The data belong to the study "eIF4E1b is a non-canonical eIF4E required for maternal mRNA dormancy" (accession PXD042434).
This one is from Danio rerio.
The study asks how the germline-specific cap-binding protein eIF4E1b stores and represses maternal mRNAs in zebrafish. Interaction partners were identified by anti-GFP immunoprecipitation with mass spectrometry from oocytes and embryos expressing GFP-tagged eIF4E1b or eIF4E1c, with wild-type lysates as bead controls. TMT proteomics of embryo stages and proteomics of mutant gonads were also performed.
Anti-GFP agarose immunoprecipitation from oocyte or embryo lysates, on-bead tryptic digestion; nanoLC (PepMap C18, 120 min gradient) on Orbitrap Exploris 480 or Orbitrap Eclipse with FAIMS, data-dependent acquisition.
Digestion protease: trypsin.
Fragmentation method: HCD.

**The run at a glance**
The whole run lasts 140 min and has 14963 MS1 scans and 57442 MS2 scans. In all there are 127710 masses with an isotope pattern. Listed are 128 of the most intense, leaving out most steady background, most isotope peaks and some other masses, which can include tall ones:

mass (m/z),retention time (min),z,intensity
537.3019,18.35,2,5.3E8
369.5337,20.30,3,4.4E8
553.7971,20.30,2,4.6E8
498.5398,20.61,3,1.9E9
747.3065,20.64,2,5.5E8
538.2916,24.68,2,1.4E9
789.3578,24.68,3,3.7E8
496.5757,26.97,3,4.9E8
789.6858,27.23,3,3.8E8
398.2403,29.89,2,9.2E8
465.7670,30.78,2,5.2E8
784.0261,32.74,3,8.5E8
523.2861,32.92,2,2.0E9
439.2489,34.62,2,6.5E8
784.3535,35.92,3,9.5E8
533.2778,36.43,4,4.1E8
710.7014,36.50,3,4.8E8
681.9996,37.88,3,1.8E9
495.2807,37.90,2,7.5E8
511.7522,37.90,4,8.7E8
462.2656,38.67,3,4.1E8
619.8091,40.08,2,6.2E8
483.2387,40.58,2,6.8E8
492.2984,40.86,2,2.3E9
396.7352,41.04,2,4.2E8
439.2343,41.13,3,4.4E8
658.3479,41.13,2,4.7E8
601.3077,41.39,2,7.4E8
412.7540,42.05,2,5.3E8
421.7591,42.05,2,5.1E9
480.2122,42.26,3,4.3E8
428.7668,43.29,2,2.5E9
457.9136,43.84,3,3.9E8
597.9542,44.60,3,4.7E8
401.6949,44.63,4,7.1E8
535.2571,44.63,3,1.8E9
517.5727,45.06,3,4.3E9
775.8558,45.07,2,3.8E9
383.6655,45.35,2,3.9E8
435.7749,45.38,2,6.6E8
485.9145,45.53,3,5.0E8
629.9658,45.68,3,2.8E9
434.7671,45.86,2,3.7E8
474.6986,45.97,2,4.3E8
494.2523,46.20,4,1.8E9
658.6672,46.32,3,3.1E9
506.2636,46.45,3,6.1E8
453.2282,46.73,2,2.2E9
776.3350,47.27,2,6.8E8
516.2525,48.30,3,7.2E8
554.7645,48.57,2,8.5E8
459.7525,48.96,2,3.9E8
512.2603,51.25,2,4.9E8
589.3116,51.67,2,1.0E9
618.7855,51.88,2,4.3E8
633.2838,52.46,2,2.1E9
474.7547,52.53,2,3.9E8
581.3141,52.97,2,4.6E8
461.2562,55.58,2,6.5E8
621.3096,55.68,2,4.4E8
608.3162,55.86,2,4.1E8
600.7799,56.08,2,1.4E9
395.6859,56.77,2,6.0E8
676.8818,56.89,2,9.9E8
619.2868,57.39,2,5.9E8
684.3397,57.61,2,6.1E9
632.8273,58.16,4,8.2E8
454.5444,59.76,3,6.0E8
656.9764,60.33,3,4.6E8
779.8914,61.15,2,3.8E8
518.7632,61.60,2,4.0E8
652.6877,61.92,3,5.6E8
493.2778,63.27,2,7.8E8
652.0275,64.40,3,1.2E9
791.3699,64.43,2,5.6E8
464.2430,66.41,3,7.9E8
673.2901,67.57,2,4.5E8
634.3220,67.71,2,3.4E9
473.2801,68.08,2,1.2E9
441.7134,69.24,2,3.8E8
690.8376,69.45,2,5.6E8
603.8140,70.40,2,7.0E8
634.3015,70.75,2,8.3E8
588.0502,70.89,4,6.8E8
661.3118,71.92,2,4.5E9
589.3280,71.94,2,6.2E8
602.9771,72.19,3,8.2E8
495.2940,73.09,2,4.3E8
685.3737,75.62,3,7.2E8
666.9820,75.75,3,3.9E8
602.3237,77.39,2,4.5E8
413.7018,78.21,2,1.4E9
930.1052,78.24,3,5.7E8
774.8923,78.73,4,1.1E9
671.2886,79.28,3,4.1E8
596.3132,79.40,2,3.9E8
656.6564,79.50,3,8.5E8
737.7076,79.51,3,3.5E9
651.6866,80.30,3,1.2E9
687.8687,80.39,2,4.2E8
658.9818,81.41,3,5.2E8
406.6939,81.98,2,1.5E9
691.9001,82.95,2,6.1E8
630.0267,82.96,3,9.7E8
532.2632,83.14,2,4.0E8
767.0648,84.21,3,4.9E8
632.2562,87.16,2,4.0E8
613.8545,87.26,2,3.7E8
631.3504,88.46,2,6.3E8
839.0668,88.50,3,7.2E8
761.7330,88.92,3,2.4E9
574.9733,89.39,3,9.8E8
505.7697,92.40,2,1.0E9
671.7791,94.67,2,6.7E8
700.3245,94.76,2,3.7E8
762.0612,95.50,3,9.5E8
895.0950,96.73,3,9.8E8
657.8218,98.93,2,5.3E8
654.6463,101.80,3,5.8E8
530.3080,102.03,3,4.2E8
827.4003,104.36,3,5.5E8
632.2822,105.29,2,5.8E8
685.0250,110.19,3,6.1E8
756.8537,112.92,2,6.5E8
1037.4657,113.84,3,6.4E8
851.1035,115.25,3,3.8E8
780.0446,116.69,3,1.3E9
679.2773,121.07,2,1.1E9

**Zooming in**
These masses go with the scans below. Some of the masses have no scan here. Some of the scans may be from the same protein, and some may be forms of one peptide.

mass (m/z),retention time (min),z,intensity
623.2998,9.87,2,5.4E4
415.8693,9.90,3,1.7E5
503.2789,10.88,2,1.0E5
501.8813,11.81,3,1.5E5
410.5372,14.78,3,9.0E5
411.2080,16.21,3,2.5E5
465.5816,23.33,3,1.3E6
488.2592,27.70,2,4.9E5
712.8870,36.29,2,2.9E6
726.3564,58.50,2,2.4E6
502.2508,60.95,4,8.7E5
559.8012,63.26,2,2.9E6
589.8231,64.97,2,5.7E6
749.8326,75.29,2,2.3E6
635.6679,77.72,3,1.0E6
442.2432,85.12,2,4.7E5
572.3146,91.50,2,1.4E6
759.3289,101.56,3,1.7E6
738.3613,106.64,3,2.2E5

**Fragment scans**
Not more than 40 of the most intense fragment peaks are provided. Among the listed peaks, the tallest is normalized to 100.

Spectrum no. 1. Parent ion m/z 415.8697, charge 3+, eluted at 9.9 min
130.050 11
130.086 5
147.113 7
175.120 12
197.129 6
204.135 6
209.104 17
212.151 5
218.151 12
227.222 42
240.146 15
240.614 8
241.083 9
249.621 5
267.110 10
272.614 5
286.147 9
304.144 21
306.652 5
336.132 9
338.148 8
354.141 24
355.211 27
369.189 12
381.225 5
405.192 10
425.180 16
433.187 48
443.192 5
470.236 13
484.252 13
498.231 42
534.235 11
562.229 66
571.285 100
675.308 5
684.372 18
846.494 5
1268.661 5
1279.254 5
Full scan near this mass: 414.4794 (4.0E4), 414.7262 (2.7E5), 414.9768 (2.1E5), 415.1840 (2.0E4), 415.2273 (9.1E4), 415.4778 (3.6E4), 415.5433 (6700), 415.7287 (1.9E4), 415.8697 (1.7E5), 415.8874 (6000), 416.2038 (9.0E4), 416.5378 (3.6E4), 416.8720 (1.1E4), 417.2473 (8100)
ID: RM[+15.9949]EEISEHAK 99%
Protein: Eukaryotic translation initiation factor 5 (eif5, Q7ZWA9)
Peak assignments: {"130.086": "y1-NH3", "147.113": "y1", "209.104": "internal HA", "218.151": "y2", "240.146": "b2-CH4SO", "267.110": "internal EH", "272.614": "b4-H2O^2", "286.147": "y5^2", "304.144": "b2", "336.132": "internal SEH-H2O", "338.148": "internal EHA", "354.141": "internal SEH", "355.211": "y3", "369.189": "b3-CH4SO", "405.192": "a3", "425.180": "internal SEHA", "433.187": "b3", "484.252": "y4", "498.231": "b4-CH4SO", "534.235": "a4", "562.229": "b4", "571.285": "y5", "675.308": "b5", "684.372": "y6"}

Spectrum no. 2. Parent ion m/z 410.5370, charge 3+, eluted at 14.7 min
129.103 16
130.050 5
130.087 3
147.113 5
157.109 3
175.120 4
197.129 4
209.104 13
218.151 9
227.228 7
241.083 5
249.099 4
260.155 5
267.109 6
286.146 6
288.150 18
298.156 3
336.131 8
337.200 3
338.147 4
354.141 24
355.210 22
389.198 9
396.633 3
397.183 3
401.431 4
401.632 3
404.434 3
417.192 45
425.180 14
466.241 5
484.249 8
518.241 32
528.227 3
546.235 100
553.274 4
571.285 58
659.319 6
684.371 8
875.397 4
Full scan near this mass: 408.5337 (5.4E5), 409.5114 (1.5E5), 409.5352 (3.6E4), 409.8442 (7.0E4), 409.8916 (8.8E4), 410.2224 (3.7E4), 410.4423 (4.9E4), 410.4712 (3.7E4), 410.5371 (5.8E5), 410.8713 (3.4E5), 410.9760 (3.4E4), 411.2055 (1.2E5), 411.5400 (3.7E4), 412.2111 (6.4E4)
Compared with scan 1, this peptide measures about 16.00 Da lighter. Recurring here: that scan's y1, y2, y3, y4, y5, y5^2 and y6. Moved by the same mass: scan 1's b2 to 288.150, b3 to 417.192, b4 to 546.235, b5 to 659.319.
ID: RMEEISEHAK 99%
Protein: Eukaryotic translation initiation factor 5 (eif5, Q7ZWA9)
Peak assignments: {"129.103": "y1-H2O", "130.087": "y1-NH3", "147.113": "y1", "209.104": "internal HA", "218.151": "y2", "249.099": "internal EH-H2O", "260.155": "a2", "267.109": "internal EH", "286.146": "y5^2", "288.150": "b2", "336.131": "internal SEH-H2O", "337.200": "y3-H2O", "338.147": "internal EHA", "354.141": "internal SEH", "355.210": "y3", "389.198": "a3", "417.192": "b3", "425.180": "internal SEHA", "466.241": "y4-H2O", "484.249": "y4", "518.241": "a4", "528.227": "b4-H2O", "546.235": "b4", "553.274": "y5-H2O", "571.285": "y5", "659.319": "b5", "684.371": "y6", "875.397": "b7"}

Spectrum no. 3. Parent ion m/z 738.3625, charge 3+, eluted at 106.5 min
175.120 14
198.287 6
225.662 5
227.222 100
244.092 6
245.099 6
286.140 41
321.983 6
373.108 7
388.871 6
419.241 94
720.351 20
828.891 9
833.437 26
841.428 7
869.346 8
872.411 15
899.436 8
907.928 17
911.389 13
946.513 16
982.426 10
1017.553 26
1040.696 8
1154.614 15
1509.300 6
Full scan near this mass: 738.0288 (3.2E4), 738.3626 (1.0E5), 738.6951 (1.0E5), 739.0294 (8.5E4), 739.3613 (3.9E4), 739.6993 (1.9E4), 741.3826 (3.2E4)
ID: GDLLASGSDDQHAIIWDPFR 99%
Protein: WD and tetratricopeptide repeats 1 (wdtc1, B3DJF2)
Peak assignments: {"175.120": "y1", "244.092": "internal DQ", "286.140": "b3", "419.241": "y3", "720.351": "y5", "828.891": "y14^2", "833.437": "y6", "872.411": "y15^2", "907.928": "y16^2", "946.513": "y7", "1017.553": "y8", "1154.614": "y9"}

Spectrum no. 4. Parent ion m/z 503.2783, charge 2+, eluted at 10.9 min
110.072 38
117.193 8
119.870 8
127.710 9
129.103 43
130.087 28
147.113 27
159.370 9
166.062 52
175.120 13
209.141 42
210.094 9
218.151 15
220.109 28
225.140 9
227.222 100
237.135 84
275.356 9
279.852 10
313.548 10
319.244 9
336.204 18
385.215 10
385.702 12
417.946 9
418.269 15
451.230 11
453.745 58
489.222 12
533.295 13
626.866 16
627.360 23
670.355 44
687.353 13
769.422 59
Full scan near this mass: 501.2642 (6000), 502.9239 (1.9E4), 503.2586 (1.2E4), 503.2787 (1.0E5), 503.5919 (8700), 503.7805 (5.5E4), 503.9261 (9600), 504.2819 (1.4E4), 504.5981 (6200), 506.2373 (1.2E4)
ID: VHVHDVTAK 99%
Protein: WD and tetratricopeptide repeats 1 (wdtc1, B3DJF2)
Peak assignments: {"110.072": "imm. H", "129.103": "y1-H2O", "130.087": "y1-NH3", "147.113": "y1", "209.141": "a2", "218.151": "y2", "237.135": "b2", "336.204": "b3", "385.215": "y7^2", "385.702": "b7-H2O^2", "418.269": "y4", "451.230": "internal VHDV", "453.745": "y8^2", "489.222": "internal HVHD", "533.295": "y5", "670.355": "y6", "687.353": "b6", "769.422": "y7"}

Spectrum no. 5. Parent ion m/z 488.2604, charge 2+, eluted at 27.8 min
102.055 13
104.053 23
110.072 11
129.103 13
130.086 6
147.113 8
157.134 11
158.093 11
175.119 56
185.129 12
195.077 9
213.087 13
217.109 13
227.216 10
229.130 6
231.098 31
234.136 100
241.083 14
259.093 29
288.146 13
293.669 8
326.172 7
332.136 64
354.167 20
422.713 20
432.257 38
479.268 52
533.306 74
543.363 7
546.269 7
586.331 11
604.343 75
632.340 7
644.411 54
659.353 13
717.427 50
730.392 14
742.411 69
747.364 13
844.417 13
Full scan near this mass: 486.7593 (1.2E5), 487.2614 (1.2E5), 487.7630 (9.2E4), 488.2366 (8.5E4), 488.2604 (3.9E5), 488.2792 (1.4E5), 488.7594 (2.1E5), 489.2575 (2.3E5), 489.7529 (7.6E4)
ID: EELATGTVR 99%
Protein: Sorting nexin-4 isoform X1 (snx4, A0AB32U012)
Peak assignments: {"102.055": "a1", "157.134": "internal LA-CO", "158.093": "y1-NH3", "175.119": "y1", "185.129": "internal LA", "231.098": "a2", "241.083": "b2-H2O", "259.093": "b2", "293.669": "y6-H2O^2", "354.167": "b3-H2O", "432.257": "y4", "533.306": "y5", "586.331": "y6-H2O", "604.343": "y6", "717.427": "y7"}

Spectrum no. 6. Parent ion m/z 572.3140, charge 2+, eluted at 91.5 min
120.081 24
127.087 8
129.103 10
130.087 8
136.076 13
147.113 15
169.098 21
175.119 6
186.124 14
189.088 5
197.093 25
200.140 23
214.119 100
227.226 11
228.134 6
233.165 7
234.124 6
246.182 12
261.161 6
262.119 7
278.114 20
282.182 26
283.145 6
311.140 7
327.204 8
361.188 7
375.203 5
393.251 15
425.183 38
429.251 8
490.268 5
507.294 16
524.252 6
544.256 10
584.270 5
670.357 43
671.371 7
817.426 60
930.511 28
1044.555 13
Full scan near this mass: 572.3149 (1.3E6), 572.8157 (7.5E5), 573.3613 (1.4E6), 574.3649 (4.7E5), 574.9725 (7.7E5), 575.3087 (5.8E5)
ID: VNIFYNFVK 99%
Protein: Eukaryotic translation initiation factor 5 (eif5, Q7ZWA9)
Peak assignments: {"120.081": "imm. F", "129.103": "y1-H2O", "130.087": "y1-NH3", "136.076": "imm. Y", "147.113": "y1", "186.124": "a2", "197.093": "b2-NH3", "200.140": "internal NI-CO", "214.119": "b2", "228.134": "internal NI", "233.165": "internal IF-CO", "234.124": "internal NF-CO", "246.182": "y2", "261.161": "internal IF", "262.119": "internal NF", "278.114": "internal YN", "283.145": "internal FY-CO", "311.140": "internal FY", "327.204": "b3", "361.188": "internal NFV", "375.203": "internal NIF", "393.251": "y3", "425.183": "internal FYN", "490.268": "y4-NH3", "507.294": "y4", "524.252": "internal YNFV", "670.357": "y5", "817.426": "y6", "930.511": "y7", "1044.555": "y8"}

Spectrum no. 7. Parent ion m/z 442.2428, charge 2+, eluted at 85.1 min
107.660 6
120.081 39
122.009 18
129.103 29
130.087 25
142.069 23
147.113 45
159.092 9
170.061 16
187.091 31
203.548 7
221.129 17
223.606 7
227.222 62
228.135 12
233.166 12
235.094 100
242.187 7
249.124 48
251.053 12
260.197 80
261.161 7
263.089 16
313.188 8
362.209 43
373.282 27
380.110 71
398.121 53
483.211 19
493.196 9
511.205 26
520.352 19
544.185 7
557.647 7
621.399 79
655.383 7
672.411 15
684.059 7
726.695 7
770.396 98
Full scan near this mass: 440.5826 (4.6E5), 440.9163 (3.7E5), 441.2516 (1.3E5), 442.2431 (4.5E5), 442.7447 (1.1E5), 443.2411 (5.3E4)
ID: LC[+45.9877]TFILK 90%
Protein: Eukaryotic translation initiation factor 5 (eif5, Q7ZWA9)
Peak assignments: {"120.081": "imm. F", "129.103": "y1-H2O", "130.087": "y1-NH3", "147.113": "y1", "221.129": "internal TF-CO", "233.166": "internal FI-CO", "235.094": "a2", "242.187": "y2-H2O", "249.124": "internal TF", "251.053": "internal C[+45.9877]T", "260.197": "y2", "261.161": "internal FI", "263.089": "b2", "362.209": "internal TFI", "373.282": "y3", "380.110": "internal C[+45.9877]TF-H2O", "398.121": "internal C[+45.9877]TF", "483.211": "a4", "493.196": "b4-H2O", "511.205": "b4", "520.352": "y4", "621.399": "y5", "770.396": "y6"}

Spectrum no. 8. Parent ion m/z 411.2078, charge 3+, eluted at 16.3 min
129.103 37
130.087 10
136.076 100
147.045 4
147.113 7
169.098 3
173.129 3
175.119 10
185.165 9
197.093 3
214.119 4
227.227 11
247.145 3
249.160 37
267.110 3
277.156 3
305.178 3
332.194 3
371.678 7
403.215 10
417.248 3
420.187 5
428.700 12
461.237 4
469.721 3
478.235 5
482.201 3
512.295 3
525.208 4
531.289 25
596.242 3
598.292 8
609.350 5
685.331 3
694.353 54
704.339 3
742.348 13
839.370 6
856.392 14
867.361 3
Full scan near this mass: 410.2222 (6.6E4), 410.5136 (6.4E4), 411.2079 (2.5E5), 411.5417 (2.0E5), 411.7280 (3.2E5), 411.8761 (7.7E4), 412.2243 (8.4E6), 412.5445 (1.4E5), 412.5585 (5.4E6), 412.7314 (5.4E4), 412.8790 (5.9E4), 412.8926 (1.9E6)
ID: YIVNGSHEANK 99%
Protein: Eukaryotic translation initiation factor 5 (eif5, Q7ZWA9)
Peak assignments: {"129.103": "y1-H2O", "130.087": "y1-NH3", "136.076": "imm. Y", "147.113": "y1", "214.119": "internal VN", "249.160": "a2", "267.110": "internal HE", "277.156": "b2", "332.194": "y3", "371.678": "y7^2", "420.187": "y8-NH3^2", "428.700": "y8^2", "461.237": "y4", "469.721": "y9-NH3^2", "478.235": "y9^2", "598.292": "y5", "685.331": "y6", "742.348": "y7", "839.370": "y8-NH3", "856.392": "y8"}

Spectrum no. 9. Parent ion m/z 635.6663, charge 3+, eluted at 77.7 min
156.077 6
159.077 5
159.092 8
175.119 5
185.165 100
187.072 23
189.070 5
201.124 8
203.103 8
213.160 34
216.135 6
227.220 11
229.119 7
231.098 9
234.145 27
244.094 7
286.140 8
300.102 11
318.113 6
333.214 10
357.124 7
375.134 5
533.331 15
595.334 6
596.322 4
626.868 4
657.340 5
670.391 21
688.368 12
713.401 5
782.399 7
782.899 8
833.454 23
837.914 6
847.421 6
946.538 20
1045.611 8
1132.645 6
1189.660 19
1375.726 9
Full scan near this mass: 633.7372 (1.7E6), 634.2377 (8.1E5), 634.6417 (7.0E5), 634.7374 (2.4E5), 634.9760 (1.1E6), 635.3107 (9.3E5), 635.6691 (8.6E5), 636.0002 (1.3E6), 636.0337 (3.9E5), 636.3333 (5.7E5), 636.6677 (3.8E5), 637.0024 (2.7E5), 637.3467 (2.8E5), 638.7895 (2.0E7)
ID: IVEGMGEGSVLYHSIVSK 99%
Protein: Peter pan homolog (Drosophila) (ppan, Q7ZVK7)
Peak assignments: {"159.077": "internal EG-CO", "185.165": "a2", "187.072": "internal EG", "189.070": "internal GM", "201.124": "internal SI", "213.160": "b2", "216.135": "y2-H2O", "229.119": "internal VE", "234.145": "y2", "244.094": "internal GEG", "286.140": "internal VEG", "300.102": "internal EGM-H2O", "318.113": "internal EGM", "333.214": "y3", "375.134": "internal EGMG", "533.331": "y5", "595.334": "y11^2", "670.391": "y6", "688.368": "y13^2", "782.399": "y15^2", "782.899": "y15^2 13C", "833.454": "y7", "837.914": "y16-H2O^2", "946.538": "y8", "1045.611": "y9", "1132.645": "y10", "1189.660": "y11", "1375.726": "y13"}

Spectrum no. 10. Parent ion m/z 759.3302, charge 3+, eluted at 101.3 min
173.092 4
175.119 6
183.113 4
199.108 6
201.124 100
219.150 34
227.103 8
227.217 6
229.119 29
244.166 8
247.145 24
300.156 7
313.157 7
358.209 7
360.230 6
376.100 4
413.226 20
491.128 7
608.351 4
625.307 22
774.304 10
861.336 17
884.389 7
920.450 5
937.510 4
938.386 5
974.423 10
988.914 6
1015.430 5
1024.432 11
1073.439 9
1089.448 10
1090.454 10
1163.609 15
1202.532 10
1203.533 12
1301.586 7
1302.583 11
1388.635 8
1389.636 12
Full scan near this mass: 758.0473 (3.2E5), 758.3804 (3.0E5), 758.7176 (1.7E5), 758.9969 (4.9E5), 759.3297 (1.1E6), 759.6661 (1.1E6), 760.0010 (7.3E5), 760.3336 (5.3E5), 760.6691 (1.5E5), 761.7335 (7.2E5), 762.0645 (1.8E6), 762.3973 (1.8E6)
ID: FVLC[+45.9877]PEC[+45.9877]DNPETDLHINPK 90%
Protein: Eukaryotic translation initiation factor 5 (eif5, Q7ZWA9)
Peak assignments: {"219.150": "a2", "244.166": "y2", "247.145": "b2", "358.209": "y3", "360.230": "b3", "376.100": "internal C[+45.9877]PE", "491.128": "internal PEC[+45.9877]D", "608.351": "y5", "884.389": "y15^2", "937.510": "y8", "1015.430": "y17^2", "1163.609": "y10"}

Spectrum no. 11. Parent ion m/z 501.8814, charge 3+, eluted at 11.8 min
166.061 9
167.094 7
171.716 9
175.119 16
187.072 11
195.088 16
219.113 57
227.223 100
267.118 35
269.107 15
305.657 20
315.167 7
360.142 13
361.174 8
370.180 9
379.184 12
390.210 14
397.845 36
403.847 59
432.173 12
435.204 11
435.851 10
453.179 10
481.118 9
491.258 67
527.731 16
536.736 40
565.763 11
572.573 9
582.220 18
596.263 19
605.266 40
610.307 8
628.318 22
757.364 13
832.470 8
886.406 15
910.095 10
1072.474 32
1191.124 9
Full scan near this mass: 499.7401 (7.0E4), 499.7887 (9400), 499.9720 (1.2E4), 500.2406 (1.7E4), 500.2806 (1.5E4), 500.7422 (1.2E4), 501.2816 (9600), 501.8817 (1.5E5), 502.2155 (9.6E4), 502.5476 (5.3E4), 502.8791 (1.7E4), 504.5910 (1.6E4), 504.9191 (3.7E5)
ID: YMHGEEEHTNTR 99%
Protein: Uncharacterized protein LOC406337 isoform 1 (wu:fd60c05, Q6AZ99)
Peak assignments: {"167.094": "internal HG-CO", "175.119": "y1", "187.072": "internal GE", "195.088": "internal HG", "267.118": "a2", "269.107": "internal MH", "305.657": "y5-H2O^2", "370.180": "y6-H2O^2", "379.184": "y6^2", "390.210": "y3", "403.847": "y10^3", "432.173": "b3", "491.258": "y4", "527.731": "y9-H2O^2", "536.736": "y9^2", "596.263": "y10-H2O^2", "605.266": "y10^2", "610.307": "y5-H2O", "628.318": "y5", "757.364": "y6", "886.406": "y7", "1072.474": "y9"}

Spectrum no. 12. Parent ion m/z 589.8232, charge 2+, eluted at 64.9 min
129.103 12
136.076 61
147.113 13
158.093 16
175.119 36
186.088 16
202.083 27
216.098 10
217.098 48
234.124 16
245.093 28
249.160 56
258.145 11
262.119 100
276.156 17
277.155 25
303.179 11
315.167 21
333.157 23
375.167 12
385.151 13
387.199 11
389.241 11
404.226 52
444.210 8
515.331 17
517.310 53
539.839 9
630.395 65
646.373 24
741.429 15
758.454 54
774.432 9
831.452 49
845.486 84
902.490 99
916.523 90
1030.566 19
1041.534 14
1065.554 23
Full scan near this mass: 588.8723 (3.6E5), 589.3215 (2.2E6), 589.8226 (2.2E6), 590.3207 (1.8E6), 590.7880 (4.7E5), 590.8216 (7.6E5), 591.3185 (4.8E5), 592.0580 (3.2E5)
ID: IYAGQMAVLGR 99%
Protein: 5-demethoxyubiquinone hydroxylase, mitochondrial (coq7, A2RV27)
Peak assignments: {"136.076": "imm. Y", "158.093": "y1-NH3", "175.119": "y1", "249.160": "a2", "277.155": "b2", "387.199": "b4-H2O", "515.331": "y5", "646.373": "y6", "774.432": "y7", "831.452": "y8", "902.490": "y9", "1065.554": "y10"}
Looks chimeric with: FNASQLITQR [z=2] - b2 262.119, y2 303.179, b3 333.157, y3 404.226, y4 517.310, y5 630.395, y6 758.454, y7 845.486, y8 916.523, y9 1030.566

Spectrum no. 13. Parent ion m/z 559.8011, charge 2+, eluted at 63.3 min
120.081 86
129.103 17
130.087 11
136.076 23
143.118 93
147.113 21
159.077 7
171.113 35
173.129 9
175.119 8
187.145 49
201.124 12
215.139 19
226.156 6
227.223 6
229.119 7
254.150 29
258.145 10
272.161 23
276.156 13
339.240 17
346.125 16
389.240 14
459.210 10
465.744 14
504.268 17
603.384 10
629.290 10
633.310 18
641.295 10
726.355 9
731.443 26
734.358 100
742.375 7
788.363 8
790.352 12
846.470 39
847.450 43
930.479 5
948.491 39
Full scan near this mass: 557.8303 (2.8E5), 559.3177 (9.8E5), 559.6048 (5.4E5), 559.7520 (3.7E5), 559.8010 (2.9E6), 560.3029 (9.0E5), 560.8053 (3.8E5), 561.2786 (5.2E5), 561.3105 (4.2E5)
ID: GLTLTEDLEK 99%
Protein: Eukaryotic translation initiation factor 5 (eif5, Q7ZWA9)
Peak assignments: {"129.103": "y1-H2O", "130.087": "y1-NH3", "143.118": "a2", "147.113": "y1", "171.113": "b2", "187.145": "internal LT-CO", "201.124": "internal DL-CO", "215.139": "internal LT", "229.119": "internal DL", "254.150": "b3-H2O", "258.145": "y2-H2O", "272.161": "b3", "276.156": "y2", "346.125": "internal TED", "389.240": "y3", "459.210": "internal LTED", "465.744": "y8-H2O^2", "504.268": "y4", "633.310": "y5", "734.358": "y6", "847.450": "y7", "930.479": "y8-H2O", "948.491": "y8"}

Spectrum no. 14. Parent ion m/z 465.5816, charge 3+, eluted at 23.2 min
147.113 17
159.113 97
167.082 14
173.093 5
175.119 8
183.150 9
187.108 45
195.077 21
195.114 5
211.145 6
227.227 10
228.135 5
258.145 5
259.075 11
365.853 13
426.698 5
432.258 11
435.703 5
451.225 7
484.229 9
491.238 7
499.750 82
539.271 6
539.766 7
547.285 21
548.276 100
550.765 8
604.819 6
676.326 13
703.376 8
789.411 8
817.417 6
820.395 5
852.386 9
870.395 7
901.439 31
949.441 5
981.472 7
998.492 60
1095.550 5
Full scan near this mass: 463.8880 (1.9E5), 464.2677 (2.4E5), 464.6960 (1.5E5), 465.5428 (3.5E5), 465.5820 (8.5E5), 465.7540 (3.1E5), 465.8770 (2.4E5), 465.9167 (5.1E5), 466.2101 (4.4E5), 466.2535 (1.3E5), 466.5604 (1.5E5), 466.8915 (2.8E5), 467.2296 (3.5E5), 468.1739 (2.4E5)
ID: SVIPPPRDEQEK 90%
Protein: 5-demethoxyubiquinone hydroxylase, mitochondrial (coq7, A2RV27)
Peak assignments: {"147.113": "y1", "159.113": "a2", "183.150": "internal IP-CO", "187.108": "b2", "195.114": "internal PP", "211.145": "internal IP", "258.145": "y2-H2O", "365.853": "y9^3", "451.225": "y7^2", "491.238": "y8-NH3^2", "499.750": "y8^2", "539.271": "y9-H2O^2", "539.766": "y9-NH3^2", "548.276": "y9^2", "604.819": "y10^2", "901.439": "y7", "981.472": "y8-NH3", "998.492": "y8", "1095.550": "y9"}

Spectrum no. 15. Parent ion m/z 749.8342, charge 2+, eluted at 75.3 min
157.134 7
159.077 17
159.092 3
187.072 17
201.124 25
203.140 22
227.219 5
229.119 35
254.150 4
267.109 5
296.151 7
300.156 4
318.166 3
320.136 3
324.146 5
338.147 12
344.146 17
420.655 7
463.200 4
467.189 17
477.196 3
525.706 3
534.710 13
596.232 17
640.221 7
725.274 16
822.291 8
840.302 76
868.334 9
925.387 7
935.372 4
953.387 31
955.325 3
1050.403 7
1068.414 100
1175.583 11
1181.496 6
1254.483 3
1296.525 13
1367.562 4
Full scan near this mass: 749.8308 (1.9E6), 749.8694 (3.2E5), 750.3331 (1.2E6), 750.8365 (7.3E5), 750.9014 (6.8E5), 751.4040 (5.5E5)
ID: AEHEEEDIDIDAI 99%
Protein: Eukaryotic translation initiation factor 5 (eif5, Q7ZWA9)
Peak assignments: {"159.077": "internal DA-CO", "187.072": "internal DA", "201.124": "internal DI-CO", "203.140": "y2", "229.119": "internal DI", "267.109": "internal EH", "300.156": "y3-H2O", "318.166": "y3", "320.136": "b3-H2O", "338.147": "b3", "344.146": "internal DID", "420.655": "b7^2", "467.189": "b4", "477.196": "b8^2", "525.706": "b9-H2O^2", "534.710": "b9^2", "596.232": "b5", "725.274": "b6", "822.291": "b7-H2O", "840.302": "b7", "925.387": "a8", "935.372": "b8-H2O", "953.387": "b8", "1050.403": "b9-H2O", "1068.414": "b9", "1181.496": "b10", "1296.525": "b11", "1367.562": "b12"}

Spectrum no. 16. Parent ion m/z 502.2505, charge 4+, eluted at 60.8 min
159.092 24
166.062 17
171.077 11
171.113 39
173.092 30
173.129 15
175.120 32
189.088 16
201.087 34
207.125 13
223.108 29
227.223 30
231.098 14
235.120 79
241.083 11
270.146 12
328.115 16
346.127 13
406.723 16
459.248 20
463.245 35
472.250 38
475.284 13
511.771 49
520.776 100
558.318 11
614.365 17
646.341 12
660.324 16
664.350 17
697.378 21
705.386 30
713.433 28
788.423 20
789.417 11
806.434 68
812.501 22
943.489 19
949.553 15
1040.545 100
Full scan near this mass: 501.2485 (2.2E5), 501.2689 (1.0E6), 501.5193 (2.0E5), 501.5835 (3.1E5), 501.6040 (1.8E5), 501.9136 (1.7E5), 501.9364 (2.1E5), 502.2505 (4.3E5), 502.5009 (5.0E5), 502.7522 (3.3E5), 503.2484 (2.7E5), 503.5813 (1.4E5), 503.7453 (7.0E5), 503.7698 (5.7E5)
ID: VAEESYSTVPHTFVFHR 99%
Protein: Peter pan homolog (Drosophila) (ppan, Q7ZVK7)
Peak assignments: {"171.077": "internal ST-H2O", "171.113": "b2", "173.092": "internal AE-CO", "175.120": "y1", "189.088": "internal ST", "201.087": "internal AE", "207.125": "internal PH-CO", "235.120": "internal PH", "328.115": "internal EES-H2O", "346.127": "internal EES", "459.248": "y3", "463.245": "y7-H2O^2", "472.250": "y7^2", "511.771": "y8-H2O^2", "520.776": "y8^2", "558.318": "y4", "664.350": "y11^2", "705.386": "y5", "788.423": "y6-H2O", "806.434": "y6", "943.489": "y7", "1040.545": "y8"}

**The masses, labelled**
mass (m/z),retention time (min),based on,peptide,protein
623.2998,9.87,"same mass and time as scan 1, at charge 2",RM[+15.9949]EEISEHAK,eif5
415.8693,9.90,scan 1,RM[+15.9949]EEISEHAK,eif5
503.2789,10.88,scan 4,VHVHDVTAK,wdtc1
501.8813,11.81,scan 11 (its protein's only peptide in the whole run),YMHGEEEHTNTR,wu:fd60c05 (rests on one peptide)
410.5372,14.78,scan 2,RMEEISEHAK,eif5
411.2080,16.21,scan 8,YIVNGSHEANK,eif5
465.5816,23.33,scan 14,SVIPPPRDEQEK,coq7
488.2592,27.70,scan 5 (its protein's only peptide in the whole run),EELATGTVR,snx4 (rests on one peptide)
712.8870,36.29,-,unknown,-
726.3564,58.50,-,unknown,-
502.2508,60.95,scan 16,VAEESYSTVPHTFVFHR,ppan
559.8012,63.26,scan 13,GLTLTEDLEK,eif5
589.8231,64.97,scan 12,IYAGQMAVLGR,coq7
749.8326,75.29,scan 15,AEHEEEDIDIDAI,eif5
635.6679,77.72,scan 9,IVEGMGEGSVLYHSIVSK,ppan
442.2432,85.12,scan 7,LC[+45.9877]TFILK,eif5
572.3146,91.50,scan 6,VNIFYNFVK,eif5
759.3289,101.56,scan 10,FVLC[+45.9877]PEC[+45.9877]DNPETDLHINPK,eif5
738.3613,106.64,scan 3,GDLLASGSDDQHAIIWDPFR,wdtc1

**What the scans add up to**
- Scans 1, 2, 6, 7, 8, 10, 13 and 15: 7 peptides of Eukaryotic translation initiation factor 5 (eif5, Q7ZWA9). These scans cover residues 74-84, 96-114, 137-143, 208-227, 233-241 and 417-429 of its 429 residues.
- Scans 3 and 4: 2 peptides of WD and tetratricopeptide repeats 1 (wdtc1, B3DJF2). These scans cover residues 65-84 and 122-130 of its 674 residues.
- Scans 9 and 16: 2 peptides of Peter pan homolog (Drosophila) (ppan, Q7ZVK7). These scans cover residues 19-35 and 285-302 of its 522 residues.
- Scans 12 and 14: 2 peptides of 5-demethoxyubiquinone hydroxylase, mitochondrial (coq7, A2RV27). These scans cover residues 41-52 and 72-82 of its 223 residues.